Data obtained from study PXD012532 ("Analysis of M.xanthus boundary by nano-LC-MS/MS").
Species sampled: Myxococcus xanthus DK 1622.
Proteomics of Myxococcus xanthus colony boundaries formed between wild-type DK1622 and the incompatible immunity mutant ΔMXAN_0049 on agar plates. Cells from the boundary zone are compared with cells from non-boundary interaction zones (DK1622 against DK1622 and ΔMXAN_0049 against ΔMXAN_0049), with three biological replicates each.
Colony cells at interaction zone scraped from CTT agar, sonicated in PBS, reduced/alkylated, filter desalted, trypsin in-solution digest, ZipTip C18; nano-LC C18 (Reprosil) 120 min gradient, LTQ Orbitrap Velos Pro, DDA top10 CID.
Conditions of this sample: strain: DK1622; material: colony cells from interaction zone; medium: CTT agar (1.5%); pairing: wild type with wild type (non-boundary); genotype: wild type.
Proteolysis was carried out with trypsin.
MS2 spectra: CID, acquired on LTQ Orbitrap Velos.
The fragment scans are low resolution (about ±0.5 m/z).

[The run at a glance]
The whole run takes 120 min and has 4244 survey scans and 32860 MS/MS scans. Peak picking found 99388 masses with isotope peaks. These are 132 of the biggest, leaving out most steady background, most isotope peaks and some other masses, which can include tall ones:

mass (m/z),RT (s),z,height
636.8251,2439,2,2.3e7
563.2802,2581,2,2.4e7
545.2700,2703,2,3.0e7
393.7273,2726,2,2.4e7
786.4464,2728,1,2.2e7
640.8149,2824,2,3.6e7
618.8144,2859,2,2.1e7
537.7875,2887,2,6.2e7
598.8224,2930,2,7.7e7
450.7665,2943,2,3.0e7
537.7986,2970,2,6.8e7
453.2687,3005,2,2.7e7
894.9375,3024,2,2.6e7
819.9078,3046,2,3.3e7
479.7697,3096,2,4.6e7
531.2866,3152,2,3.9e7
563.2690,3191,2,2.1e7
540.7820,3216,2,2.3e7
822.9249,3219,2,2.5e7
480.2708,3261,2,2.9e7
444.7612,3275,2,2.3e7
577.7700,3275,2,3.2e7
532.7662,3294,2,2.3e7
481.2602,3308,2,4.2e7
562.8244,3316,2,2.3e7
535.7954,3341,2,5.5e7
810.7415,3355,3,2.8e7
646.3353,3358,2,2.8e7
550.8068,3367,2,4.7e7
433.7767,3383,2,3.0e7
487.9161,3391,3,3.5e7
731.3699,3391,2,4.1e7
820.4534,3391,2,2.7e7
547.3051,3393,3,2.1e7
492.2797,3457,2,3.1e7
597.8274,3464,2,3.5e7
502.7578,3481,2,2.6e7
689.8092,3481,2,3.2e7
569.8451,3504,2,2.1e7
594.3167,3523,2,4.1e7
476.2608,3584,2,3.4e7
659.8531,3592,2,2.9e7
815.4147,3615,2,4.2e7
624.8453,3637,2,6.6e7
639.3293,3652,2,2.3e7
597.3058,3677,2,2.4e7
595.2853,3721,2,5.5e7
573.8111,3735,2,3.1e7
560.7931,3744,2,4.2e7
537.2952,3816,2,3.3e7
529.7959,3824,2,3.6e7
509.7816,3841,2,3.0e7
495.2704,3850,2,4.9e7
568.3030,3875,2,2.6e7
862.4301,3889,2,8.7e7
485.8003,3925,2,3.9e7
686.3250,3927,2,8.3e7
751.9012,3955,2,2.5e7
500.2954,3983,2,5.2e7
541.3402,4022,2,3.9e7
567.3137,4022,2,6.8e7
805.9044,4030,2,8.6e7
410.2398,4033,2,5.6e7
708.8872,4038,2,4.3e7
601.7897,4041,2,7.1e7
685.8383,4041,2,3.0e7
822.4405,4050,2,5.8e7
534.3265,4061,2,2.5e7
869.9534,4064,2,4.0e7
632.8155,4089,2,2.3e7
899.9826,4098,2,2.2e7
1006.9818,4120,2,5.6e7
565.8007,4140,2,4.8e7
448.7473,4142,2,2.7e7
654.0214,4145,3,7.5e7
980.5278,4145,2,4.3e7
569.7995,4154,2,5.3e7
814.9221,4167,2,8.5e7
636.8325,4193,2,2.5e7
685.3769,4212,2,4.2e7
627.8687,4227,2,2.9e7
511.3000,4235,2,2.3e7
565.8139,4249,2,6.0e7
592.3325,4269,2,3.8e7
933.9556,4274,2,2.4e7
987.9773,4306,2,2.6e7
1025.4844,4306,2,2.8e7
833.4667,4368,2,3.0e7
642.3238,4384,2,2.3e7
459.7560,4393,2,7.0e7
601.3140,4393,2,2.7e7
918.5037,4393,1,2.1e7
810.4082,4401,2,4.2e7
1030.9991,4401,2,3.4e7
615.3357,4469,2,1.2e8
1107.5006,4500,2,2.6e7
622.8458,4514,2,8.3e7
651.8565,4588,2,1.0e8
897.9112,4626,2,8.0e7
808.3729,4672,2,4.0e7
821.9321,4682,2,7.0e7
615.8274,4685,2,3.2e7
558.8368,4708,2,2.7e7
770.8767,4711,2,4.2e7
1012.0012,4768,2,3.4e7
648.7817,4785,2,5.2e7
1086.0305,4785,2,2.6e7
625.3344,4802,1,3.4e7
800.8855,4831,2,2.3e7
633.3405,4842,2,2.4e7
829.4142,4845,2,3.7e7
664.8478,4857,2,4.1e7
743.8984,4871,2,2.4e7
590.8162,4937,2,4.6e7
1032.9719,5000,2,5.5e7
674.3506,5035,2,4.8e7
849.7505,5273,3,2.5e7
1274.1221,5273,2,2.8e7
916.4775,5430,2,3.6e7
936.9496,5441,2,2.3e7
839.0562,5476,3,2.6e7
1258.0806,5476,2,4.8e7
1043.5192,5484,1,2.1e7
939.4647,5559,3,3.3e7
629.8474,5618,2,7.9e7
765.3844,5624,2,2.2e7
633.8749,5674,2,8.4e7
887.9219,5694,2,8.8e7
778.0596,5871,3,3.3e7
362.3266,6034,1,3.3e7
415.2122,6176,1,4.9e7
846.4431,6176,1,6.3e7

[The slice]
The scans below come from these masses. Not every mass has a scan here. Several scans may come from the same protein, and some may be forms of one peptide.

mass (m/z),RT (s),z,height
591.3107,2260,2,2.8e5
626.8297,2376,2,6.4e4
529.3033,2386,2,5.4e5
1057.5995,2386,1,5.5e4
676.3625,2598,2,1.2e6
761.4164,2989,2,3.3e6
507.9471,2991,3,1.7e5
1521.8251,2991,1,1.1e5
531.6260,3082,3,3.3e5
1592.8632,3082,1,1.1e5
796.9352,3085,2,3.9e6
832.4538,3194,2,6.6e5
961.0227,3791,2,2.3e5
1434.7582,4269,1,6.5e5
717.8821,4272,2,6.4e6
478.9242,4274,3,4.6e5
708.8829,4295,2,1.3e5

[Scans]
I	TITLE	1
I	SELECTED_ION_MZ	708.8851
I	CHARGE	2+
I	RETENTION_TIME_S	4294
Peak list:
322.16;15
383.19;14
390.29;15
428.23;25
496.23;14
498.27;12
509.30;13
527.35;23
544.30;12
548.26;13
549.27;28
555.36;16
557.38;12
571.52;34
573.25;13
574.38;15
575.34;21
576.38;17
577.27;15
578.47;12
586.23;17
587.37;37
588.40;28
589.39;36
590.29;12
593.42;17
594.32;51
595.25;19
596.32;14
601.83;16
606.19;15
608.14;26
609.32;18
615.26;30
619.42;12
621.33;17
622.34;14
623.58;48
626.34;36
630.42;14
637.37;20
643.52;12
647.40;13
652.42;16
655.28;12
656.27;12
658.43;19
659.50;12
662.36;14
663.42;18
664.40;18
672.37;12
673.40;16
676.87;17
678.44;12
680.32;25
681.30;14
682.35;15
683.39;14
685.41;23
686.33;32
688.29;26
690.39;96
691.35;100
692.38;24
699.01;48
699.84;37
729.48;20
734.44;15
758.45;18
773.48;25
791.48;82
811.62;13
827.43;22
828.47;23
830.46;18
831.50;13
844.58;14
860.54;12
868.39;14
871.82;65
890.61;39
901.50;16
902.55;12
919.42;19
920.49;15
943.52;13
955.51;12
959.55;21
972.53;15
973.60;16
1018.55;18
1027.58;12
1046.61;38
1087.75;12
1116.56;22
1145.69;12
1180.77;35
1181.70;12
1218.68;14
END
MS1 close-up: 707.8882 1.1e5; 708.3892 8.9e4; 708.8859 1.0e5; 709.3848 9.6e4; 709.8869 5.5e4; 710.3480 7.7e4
Possible peptides:
1) VDLAQVGNAQVFR, probability 90%
Protein: Immunity MXAN-0049 protein domain-containing protein (MXAN_0118, Q1DG22)
Identified fragments: y(2) (322.16); b(5)-H2O (509.30); b(5) (527.35); y(4) (549.27); b(6) (626.34); y(6) (734.44); y(7) (791.48); b(9) (868.39); y(8) (890.61); y(9) (1018.55)

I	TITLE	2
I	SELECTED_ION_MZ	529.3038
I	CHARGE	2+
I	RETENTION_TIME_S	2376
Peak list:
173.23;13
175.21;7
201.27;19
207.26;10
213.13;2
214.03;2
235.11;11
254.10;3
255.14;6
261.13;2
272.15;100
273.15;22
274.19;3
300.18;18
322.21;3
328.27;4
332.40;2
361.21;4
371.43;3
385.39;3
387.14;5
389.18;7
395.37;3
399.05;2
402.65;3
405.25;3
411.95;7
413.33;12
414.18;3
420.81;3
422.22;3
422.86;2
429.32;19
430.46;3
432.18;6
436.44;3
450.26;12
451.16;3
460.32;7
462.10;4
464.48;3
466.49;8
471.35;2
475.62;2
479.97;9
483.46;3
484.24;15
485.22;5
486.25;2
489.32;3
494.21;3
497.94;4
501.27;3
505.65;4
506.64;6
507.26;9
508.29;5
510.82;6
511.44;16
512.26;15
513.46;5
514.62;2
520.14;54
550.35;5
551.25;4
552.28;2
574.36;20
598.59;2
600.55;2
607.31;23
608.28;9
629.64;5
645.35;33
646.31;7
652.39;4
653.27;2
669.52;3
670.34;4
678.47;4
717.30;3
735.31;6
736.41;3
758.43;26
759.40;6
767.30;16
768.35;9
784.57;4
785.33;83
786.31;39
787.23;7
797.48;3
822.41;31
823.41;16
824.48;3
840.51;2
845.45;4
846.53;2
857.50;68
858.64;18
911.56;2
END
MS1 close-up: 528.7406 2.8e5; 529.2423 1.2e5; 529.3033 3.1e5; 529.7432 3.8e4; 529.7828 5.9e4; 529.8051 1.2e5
Possible peptides:
1) TVVLANAGANK, probability 99%
Protein: Large ribosomal subunit protein bL12 (rplL, Q1D7U4)
Identified fragments: a(2) (173.23); b(2) (201.27); y(2) (261.13); a(3) (272.15); b(3) (300.18); a(4) (385.39); y(4) (389.18); b(4)-H2O (395.37); b(4) (413.33); b(4) isotope (414.18); y(9)^2+ (429.32); y(5) (460.32); b(5) (484.24); b(5) isotope (485.22); precursor-H2O^2+ (520.14); y(6) (574.36); y(7) (645.35); y(7) isotope (646.31); b(7)-NH3 (652.39); y(8) (758.43); y(8) isotope (759.40); b(9) (797.48); y(9)-NH3 (840.51); y(9) (857.50); y(9) isotope (858.64); b(10) (911.56)

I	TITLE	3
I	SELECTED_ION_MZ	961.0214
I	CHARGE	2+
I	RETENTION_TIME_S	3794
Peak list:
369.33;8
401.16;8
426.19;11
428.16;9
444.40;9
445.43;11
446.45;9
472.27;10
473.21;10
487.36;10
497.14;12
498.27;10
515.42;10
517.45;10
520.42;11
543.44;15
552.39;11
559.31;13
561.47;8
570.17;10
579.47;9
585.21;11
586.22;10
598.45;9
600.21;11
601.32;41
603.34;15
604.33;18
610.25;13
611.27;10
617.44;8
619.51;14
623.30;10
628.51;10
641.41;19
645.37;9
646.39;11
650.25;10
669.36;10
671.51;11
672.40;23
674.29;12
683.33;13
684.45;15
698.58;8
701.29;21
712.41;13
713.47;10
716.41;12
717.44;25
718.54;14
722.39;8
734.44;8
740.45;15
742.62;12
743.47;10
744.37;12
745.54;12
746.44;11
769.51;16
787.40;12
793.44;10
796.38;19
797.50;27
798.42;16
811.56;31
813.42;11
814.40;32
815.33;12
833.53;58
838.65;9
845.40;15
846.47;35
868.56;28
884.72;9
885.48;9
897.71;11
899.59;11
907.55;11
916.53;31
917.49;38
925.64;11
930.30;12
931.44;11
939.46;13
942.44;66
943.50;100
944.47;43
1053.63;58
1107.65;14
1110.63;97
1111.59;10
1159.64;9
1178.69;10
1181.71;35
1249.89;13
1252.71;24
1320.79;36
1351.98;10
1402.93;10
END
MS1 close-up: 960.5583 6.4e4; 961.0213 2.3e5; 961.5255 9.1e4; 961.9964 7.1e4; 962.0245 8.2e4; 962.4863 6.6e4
Possible peptides:
1) VSAAAVAVAAGPAAAAAPVEEK, probability 90%
Protein: Large ribosomal subunit protein bL12 (rplL, Q1D7U4)
Identified fragments: b(7)-H2O (552.39); y(5) (601.32); a(8) (641.41); b(8) (669.36); y(6) (672.40); b(9)-H2O (722.39); b(9) (740.45); y(7) (743.47); b(10)-H2O (793.44); b(10) (811.56); y(8) (814.40); y(8) isotope (815.33); b(11) (868.56); y(9) (885.48); y(11) (1053.63); b(14) (1107.65); y(12) (1110.63); y(12) isotope (1111.59); b(15) (1178.69); y(13) (1181.71); y(14) (1252.71); b(17) (1320.79)

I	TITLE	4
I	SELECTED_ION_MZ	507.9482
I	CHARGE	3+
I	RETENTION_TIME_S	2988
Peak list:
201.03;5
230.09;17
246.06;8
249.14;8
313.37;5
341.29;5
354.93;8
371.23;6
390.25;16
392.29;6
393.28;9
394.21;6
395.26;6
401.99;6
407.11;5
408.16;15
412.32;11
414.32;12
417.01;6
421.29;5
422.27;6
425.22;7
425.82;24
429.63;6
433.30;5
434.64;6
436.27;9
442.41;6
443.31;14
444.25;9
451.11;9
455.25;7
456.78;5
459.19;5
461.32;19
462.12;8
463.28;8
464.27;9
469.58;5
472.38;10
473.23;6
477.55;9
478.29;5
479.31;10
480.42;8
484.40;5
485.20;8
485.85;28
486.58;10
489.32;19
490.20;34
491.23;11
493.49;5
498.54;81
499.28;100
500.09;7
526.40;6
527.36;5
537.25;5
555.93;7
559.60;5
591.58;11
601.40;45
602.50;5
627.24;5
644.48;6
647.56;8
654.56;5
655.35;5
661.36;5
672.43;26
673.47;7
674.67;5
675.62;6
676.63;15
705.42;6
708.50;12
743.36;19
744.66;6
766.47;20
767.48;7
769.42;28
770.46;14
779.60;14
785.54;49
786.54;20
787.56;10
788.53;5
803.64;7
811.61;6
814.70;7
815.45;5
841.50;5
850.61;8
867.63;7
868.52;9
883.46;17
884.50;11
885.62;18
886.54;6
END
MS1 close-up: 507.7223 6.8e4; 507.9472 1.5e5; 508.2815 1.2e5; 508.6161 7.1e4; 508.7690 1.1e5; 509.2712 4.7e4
Against scan 3, the neutral mass is about 399.21 Da lighter. Shared peaks include scan 3's y(5), y(6), y(7) and y(9). Shifted by that mass: scan 3's b(9) to 341.29 (b(4) here), b(10) to 412.32 (b(5) here), b(14) to 708.50 (b(9) here), b(15) to 779.60 (b(10) here).
Possible peptides:
1) VAVAAGPAAAAAPVEEK, probability 99%
Protein: Large ribosomal subunit protein bL12 (rplL, Q1D7U4)
Identified fragments: b(4) (341.29); b(10)^2+ (390.25); b(5) (412.32); b(11)^2+ (425.82); y(9)^2+ (443.31); b(12)^2+ (461.32); y(12)^2+ (555.93); y(13)^2+ (591.58); y(5) (601.40); y(5) isotope (602.50); y(6) (672.43); y(6) isotope (673.47); y(15)^2+ (676.63); b(9) (708.50); y(7) (743.36); b(10) (779.60); b(11) (850.61); y(9)-NH3 (868.52); y(9) (885.62); y(9) isotope (886.54)

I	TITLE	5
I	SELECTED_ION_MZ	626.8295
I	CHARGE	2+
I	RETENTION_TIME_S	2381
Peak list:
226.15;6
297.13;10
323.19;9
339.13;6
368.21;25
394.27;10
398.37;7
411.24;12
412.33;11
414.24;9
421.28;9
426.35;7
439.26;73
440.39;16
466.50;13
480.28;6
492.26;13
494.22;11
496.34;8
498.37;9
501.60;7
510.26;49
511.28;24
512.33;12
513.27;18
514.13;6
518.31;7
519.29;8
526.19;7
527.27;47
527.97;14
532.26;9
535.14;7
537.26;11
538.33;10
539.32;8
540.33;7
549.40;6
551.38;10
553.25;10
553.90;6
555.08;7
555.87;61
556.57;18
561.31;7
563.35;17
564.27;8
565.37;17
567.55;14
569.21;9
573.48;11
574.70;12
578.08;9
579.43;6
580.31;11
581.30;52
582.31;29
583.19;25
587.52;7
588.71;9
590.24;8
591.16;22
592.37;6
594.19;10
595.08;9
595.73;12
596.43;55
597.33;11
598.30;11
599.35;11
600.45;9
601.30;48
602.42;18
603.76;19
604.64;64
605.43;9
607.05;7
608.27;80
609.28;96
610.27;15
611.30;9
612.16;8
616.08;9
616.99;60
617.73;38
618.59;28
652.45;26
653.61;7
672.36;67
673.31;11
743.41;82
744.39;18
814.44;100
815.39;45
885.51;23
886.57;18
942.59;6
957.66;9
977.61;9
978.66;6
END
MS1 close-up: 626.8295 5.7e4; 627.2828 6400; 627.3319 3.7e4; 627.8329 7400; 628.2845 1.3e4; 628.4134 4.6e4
Against scan 4, the neutral mass is about 269.18 Da lighter. Shared peaks include that scan's y(5), y(6), y(7), y(9) and y(12)^2+. Moved by the same mass: that scan's b(9) to 439.26 (b(6) here), b(10) to 510.26 (b(7) here), b(11) to 581.30 (b(8) here).
Possible peptides:
1) AAGPAAAAAPVEEK, probability 99%
Protein: Large ribosomal subunit protein bL12 (rplL, Q1D7U4)
Identified fragments: b(4) (297.13); b(5) (368.21); a(6) (411.24); b(6)-H2O (421.28); b(6) (439.26); b(6) isotope (440.39); b(7)-H2O (492.26); b(7) (510.26); y(11)-H2O^2+ (518.31); y(11)^2+ (527.27); y(12)^2+ (555.87); b(8)-H2O (563.35); b(8)-H2O isotope (564.27); b(8) (581.30); y(5) (601.30); y(5) isotope (602.42); precursor-H2O^2+ (617.73); b(9) (652.45); b(9) isotope (653.61); y(6) (672.36); y(6) isotope (673.31); y(7) (743.41); y(7) isotope (744.39); y(8) (814.44); y(8) isotope (815.39); y(9) (885.51); b(12) (977.61); b(12) isotope (978.66)

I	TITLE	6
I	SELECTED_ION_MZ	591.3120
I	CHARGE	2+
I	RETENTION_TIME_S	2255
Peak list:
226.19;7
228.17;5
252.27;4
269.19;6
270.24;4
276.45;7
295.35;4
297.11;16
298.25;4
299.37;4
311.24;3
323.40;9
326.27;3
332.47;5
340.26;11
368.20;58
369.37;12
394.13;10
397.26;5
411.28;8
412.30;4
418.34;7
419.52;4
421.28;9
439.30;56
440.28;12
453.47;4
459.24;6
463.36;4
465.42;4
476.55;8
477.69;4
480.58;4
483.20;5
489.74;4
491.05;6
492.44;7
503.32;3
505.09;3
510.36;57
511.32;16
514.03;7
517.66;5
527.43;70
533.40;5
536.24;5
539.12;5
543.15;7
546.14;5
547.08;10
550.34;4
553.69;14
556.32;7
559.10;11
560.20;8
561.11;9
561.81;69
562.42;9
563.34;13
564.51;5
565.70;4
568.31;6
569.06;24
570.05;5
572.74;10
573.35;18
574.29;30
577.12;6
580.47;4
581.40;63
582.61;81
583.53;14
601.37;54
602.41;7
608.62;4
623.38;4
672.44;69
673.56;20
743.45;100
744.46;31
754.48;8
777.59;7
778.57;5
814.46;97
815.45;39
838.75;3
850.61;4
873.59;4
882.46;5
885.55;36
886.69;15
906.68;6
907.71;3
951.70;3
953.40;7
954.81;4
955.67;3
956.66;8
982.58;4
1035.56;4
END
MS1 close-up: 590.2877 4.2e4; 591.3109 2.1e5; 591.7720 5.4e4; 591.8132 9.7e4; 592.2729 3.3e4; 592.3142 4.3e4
Against scan 5, the neutral mass is about 71.04 Da lighter. Recurring here: scan 5's y(5), y(6), y(7), y(8), y(9) and y(11)^2+. Moved by the same mass: that scan's b(4) to 226.19 (b(3) here), b(5) to 297.11 (b(4) here), b(6) to 368.20 (b(5) here), b(7) to 439.30 (b(6) here), b(8) to 510.36 (b(7) here).
Possible peptides:
1) AGPAAAAAPVEEK, probability 99%
Protein: Large ribosomal subunit protein bL12 (rplL, Q1D7U4)
Identified fragments: b(3) (226.19); a(4) (269.19); b(4) (297.11); a(5) (340.26); b(5) (368.20); b(5) isotope (369.37); b(6)-H2O (421.28); b(6) (439.30); b(6) isotope (440.28); b(7) (510.36); b(7) isotope (511.32); y(11)^2+ (527.43); b(8)-H2O (563.34); b(8)-H2O isotope (564.51); b(8) (581.40); precursor-H2O^2+ (582.61); y(5) (601.37); y(5) isotope (602.41); y(6) (672.44); y(6) isotope (673.56); y(7) (743.45); y(7) isotope (744.46); b(10) (777.59); y(8) (814.46); y(8) isotope (815.45); y(9) (885.55); y(9) isotope (886.69); y(10) (956.66)

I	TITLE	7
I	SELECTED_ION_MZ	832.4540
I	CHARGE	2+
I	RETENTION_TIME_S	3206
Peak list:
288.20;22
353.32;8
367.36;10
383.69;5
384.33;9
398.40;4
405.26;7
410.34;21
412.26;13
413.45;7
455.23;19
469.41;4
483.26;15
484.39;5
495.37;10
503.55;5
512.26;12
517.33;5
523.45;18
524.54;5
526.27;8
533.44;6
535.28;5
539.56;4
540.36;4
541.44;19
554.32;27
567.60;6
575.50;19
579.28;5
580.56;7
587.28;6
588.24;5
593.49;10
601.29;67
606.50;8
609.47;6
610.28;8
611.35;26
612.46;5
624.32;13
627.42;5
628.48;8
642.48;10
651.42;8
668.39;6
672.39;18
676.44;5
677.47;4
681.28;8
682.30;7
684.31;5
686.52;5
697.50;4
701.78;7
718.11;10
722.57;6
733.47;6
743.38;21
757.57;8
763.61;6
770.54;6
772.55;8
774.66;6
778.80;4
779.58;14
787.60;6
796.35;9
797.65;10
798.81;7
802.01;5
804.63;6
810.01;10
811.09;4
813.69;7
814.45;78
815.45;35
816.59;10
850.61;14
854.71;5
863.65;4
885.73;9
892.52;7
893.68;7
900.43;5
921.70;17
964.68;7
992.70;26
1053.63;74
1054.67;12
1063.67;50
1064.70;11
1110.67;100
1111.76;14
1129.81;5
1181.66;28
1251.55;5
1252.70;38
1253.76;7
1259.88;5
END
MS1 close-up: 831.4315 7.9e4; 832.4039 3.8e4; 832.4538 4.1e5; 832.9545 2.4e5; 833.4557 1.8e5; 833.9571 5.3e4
Compared with scan 4, the neutral mass is about 142.07 Da heavier. The peaks in common include that scan's y(5), y(6), y(7) and y(9). Moved by the same mass: scan 4's b(4) to 483.26 (b(6) here), b(5) to 554.32 (b(7) here), b(9) to 850.61 (b(11) here), b(10) to 921.70 (b(12) here), b(11) to 992.70 (b(13) here).
Possible peptides:
1) AAVAVAAGPAAAAAPVEEK, probability 99%
Protein: Large ribosomal subunit protein bL12 (rplL, Q1D7U4)
Identified fragments: a(5) (384.33); y(3) (405.26); b(5) (412.26); a(6) (455.23); b(6) (483.26); b(6) isotope (484.39); a(7) (526.27); b(7) (554.32); b(8)-H2O (593.49); y(5) (601.29); b(8) (611.35); b(8) isotope (612.46); y(6) (672.39); y(7) (743.38); b(10) (779.58); y(8) (814.45); y(8) isotope (815.45); b(11) (850.61); y(9) (885.73); b(12) (921.70); b(13) (992.70); y(11) (1053.63); y(11) isotope (1054.67); b(14) (1063.67); b(14) isotope (1064.70); y(12) (1110.67); y(12) isotope (1111.76); y(13) (1181.66); y(14) (1252.70); y(14) isotope (1253.76); b(16) (1259.88)

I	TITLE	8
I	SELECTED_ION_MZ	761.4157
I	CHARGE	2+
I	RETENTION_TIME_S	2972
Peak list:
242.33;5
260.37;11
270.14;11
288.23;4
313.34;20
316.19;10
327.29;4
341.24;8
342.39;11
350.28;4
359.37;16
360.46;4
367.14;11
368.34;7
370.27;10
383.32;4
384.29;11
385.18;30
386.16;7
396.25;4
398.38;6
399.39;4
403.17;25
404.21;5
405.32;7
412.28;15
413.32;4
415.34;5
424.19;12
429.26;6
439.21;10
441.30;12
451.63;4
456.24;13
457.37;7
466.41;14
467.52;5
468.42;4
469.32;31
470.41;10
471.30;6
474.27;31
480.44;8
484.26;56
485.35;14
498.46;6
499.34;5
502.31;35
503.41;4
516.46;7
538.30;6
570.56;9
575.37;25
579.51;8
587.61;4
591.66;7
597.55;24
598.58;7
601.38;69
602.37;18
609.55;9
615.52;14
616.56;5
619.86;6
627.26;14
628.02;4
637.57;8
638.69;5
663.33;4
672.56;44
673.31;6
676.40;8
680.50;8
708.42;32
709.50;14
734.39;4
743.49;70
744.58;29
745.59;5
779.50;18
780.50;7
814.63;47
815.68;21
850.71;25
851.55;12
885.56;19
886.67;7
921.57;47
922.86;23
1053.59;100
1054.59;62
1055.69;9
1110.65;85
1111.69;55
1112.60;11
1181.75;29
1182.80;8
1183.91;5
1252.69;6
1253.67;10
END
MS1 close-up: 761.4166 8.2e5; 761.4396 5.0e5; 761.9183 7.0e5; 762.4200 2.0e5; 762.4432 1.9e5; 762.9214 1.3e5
Same neutral mass as scan 4, at another charge and at about the same time. Recurring here: scan 4's b(5), b(9), b(10), y(5), y(6), y(7), y(9) and y(15)^2+.
Possible peptides:
1) VAVAAGPAAAAAPVEEK, probability 99%
Protein: Large ribosomal subunit protein bL12 (rplL, Q1D7U4)
Identified fragments: a(3) (242.33); b(3) (270.14); a(4) (313.34); b(4) (341.24); a(5) (384.29); y(3) (405.32); b(5) (412.28); b(5) isotope (413.32); a(6) (441.30); b(6) (469.32); b(6) isotope (470.41); y(5) (601.38); y(5) isotope (602.37); b(8) (637.57); y(6) (672.56); y(15)^2+ (676.40); a(9) (680.50); b(9) (708.42); b(9) isotope (709.50); y(7) (743.49); y(7) isotope (744.58); b(10) (779.50); b(10) isotope (780.50); y(8) (814.63); y(8) isotope (815.68); y(9) (885.56); y(9) isotope (886.67); b(12) (921.57); y(11) (1053.59); y(11) isotope (1054.59); y(12) (1110.65); y(12) isotope (1111.69); y(13) (1181.75); y(13) isotope (1182.80); y(14) (1252.69)

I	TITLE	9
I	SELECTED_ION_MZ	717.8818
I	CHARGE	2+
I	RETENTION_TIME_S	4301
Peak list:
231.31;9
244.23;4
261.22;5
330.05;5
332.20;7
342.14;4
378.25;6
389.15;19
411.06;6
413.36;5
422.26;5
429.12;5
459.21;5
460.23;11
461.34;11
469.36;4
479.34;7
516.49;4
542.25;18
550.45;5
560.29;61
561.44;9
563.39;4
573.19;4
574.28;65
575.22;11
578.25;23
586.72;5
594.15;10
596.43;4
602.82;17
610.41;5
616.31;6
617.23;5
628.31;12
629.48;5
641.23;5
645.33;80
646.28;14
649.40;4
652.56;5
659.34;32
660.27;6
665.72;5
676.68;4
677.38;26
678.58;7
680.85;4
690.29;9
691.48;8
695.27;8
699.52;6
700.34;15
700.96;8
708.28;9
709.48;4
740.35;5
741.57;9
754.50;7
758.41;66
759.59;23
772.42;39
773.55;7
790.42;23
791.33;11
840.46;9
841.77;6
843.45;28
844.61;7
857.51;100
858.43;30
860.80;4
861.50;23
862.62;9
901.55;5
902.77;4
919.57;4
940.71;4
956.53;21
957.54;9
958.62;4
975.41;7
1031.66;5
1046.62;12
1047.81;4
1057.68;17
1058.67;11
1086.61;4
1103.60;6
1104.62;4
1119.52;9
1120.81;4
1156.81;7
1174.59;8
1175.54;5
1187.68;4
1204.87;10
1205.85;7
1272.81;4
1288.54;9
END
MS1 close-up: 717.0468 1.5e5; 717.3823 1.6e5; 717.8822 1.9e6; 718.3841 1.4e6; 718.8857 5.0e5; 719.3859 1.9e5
Relative to scan 2, the neutral mass is about 377.16 Da heavier. Shared peaks include scan 2's y(2), y(4), y(5), y(6), y(7), y(8) and y(9). Moved by the same mass: scan 2's b(2) to 578.25 (b(5) here), b(3) to 677.38 (b(6) here), b(4) to 790.42 (b(7) here), b(5) to 861.50 (b(8) here), b(9) to 1174.59 (b(12) here).
Possible peptides:
1) TEFTVVLANAGANK, probability 99%
Protein: Large ribosomal subunit protein bL12 (rplL, Q1D7U4)
Identified fragments: y(2) (261.22); y(3) (332.20); b(3) (378.25); y(4) (389.15); y(5) (460.23); b(4)-H2O (461.34); b(5)-H2O (560.29); b(5)-H2O isotope (561.44); y(6) (574.28); y(6) isotope (575.22); b(5) (578.25); y(12)^2+ (602.82); y(7)-NH3 (628.31); y(7)-NH3 isotope (629.48); y(7) (645.33); y(7) isotope (646.28); a(6) (649.40); b(6)-H2O (659.34); b(6)-H2O isotope (660.27); b(6) (677.38); b(6) isotope (678.58); y(8) (758.41); y(8) isotope (759.59); b(7)-H2O (772.42); b(7)-H2O isotope (773.55); b(7) (790.42); b(7) isotope (791.33); y(9)-NH3 (840.46); b(8)-H2O (843.45); b(8)-H2O isotope (844.61); y(9) (857.51); y(9) isotope (858.43); b(8) (861.50); b(8) isotope (862.62); y(10) (956.53); b(10) (1046.62); b(10) isotope (1047.81); y(11) (1057.68); y(11) isotope (1058.67); b(11)-NH3 (1086.61); b(11) (1103.60); b(11) isotope (1104.62); b(12) (1174.59); b(12) isotope (1175.54); y(12)-NH3 (1187.68); b(13) (1288.54)

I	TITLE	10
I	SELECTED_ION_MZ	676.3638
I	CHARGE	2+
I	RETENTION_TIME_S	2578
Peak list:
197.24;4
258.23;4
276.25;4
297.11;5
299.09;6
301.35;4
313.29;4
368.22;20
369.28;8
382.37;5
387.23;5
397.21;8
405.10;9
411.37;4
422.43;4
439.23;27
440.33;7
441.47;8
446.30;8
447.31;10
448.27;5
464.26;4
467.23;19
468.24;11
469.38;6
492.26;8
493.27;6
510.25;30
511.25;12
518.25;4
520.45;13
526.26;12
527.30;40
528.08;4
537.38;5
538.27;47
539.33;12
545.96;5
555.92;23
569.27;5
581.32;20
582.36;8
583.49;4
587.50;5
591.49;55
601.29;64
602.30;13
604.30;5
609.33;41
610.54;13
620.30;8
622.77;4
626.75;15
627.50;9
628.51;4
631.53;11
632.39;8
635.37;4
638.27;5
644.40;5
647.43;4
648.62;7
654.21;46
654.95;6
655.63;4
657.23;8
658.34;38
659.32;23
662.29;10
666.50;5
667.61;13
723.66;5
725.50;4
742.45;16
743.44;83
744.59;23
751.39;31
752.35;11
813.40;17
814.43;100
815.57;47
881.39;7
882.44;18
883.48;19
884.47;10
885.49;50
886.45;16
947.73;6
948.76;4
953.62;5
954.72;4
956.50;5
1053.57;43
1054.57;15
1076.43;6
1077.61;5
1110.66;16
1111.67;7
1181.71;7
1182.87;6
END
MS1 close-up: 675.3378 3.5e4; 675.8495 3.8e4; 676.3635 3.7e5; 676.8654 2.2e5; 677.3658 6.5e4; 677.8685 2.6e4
Compared with scan 5, the neutral mass is about 99.07 Da heavier. Recurring here: scan 5's y(5), y(7), y(8), y(9), y(11)^2+ and y(12)^2+. Moved by the same mass: scan 5's b(5) to 467.23 (b(6) here), b(6) to 538.27 (b(7) here), b(7) to 609.33 (b(8) here), b(9) to 751.39 (b(10) here).
Possible peptides:
1) VAAGPAAAAAPVEEK, probability 99%
Protein: Large ribosomal subunit protein bL12 (rplL, Q1D7U4)
Identified fragments: y(2)-H2O (258.23); y(2) (276.25); b(4) (299.09); a(5) (368.22); y(3)-H2O (387.23); y(3) (405.10); a(6) (439.23); b(6) (467.23); y(11)^2+ (527.30); b(7) (538.27); b(7) isotope (539.33); y(12)^2+ (555.92); a(8) (581.32); y(13)^2+ (591.49); y(5) (601.29); y(5) isotope (602.30); b(8) (609.33); y(14)^2+ (626.75); b(9)-H2O (662.29); precursor-H2O^2+ (667.61); y(7) (743.44); y(7) isotope (744.59); b(10) (751.39); b(10) isotope (752.35); y(8) (814.43); y(8) isotope (815.57); y(9) (885.49); y(9) isotope (886.45); y(10) (956.50); y(11) (1053.57); y(11) isotope (1054.57); y(12) (1110.66); y(12) isotope (1111.67); y(13) (1181.71); y(13) isotope (1182.87)

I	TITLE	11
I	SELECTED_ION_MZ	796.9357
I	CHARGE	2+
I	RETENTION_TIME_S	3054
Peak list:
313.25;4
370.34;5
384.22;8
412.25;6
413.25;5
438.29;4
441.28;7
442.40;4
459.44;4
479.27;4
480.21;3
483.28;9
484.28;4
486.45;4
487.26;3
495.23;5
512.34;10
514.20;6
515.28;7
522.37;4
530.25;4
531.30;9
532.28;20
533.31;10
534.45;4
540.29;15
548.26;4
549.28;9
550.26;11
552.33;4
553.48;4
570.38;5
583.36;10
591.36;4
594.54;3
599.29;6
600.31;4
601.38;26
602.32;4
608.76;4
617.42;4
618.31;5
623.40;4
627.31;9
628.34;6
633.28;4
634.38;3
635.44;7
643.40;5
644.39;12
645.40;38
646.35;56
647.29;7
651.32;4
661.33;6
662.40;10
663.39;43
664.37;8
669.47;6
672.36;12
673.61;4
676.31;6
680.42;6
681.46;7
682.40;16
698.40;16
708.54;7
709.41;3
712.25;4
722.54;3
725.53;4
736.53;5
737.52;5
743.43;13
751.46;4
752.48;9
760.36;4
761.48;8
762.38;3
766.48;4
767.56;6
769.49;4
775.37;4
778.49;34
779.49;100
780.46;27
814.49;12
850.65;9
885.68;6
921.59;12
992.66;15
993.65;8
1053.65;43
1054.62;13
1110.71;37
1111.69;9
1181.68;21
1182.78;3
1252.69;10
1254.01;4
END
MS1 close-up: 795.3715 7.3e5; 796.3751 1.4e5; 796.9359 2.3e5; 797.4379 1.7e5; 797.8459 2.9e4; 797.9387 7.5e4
Compared with scan 4, the neutral mass is about 71.03 Da heavier. Recurring here: scan 4's y(5), y(6) and y(7). Shifted by that mass: scan 4's b(4) to 412.25 (b(5) here), b(5) to 483.28 (b(6) here), b(9) to 779.49 (b(10) here), b(10) to 850.65 (b(11) here), b(11) to 921.59 (b(12) here).
Possible peptides:
1) AVAVAAGPAAAAAPVEEK, probability 99%
Protein: Large ribosomal subunit protein bL12 (rplL, Q1D7U4)
Identified fragments: a(4) (313.25); a(5) (384.22); b(5) (412.25); b(6) (483.28); a(7) (512.34); b(7)-H2O (522.37); b(7) (540.29); y(5)-H2O (583.36); y(5) (601.38); y(5) isotope (602.32); y(6) (672.36); a(9) (680.42); b(9) (708.54); b(9) isotope (709.41); y(7)-H2O (725.53); y(7) (743.43); a(10) (751.46); y(17)-H2O^2+ (752.48); b(10) (779.49); b(10) isotope (780.46); y(8) (814.49); b(11) (850.65); b(12) (921.59); b(13) (992.66); b(13) isotope (993.65); y(11) (1053.65); y(11) isotope (1054.62); y(12) (1110.71); y(12) isotope (1111.69); y(13) (1181.68); y(13) isotope (1182.78); y(14) (1252.69)

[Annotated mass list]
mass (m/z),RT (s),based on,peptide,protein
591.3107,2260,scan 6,AGPAAAAAPVEEK,rplL
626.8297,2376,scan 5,AAGPAAAAAPVEEK,rplL
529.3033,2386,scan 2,TVVLANAGANK,rplL
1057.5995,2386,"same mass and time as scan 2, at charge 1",TVVLANAGANK,rplL
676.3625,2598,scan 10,VAAGPAAAAAPVEEK,rplL
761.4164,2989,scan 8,VAVAAGPAAAAAPVEEK,rplL
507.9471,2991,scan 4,VAVAAGPAAAAAPVEEK,rplL
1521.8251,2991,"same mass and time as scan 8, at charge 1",VAVAAGPAAAAAPVEEK,rplL
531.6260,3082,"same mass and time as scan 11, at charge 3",AVAVAAGPAAAAAPVEEK,rplL
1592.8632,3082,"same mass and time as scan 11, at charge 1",AVAVAAGPAAAAAPVEEK,rplL
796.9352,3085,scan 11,AVAVAAGPAAAAAPVEEK,rplL
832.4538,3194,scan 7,AAVAVAAGPAAAAAPVEEK,rplL
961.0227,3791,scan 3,VSAAAVAVAAGPAAAAAPVEEK,rplL
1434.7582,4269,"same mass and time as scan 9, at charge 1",TEFTVVLANAGANK,rplL
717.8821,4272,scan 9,TEFTVVLANAGANK,rplL
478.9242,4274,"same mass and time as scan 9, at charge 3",TEFTVVLANAGANK,rplL
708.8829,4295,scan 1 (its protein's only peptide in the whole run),VDLAQVGNAQVFR,Immunity MXAN-0049 protein domain-containing protein (Q1DG22) (rests on one peptide)

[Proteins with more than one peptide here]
- Scans 2, 3, 4, 5, 6, 7, 8, 9, 10 and 11: 9 peptides of Large ribosomal subunit protein bL12 (rplL, Q1D7U4). These scans cover residues 32-67 of its 122 residues.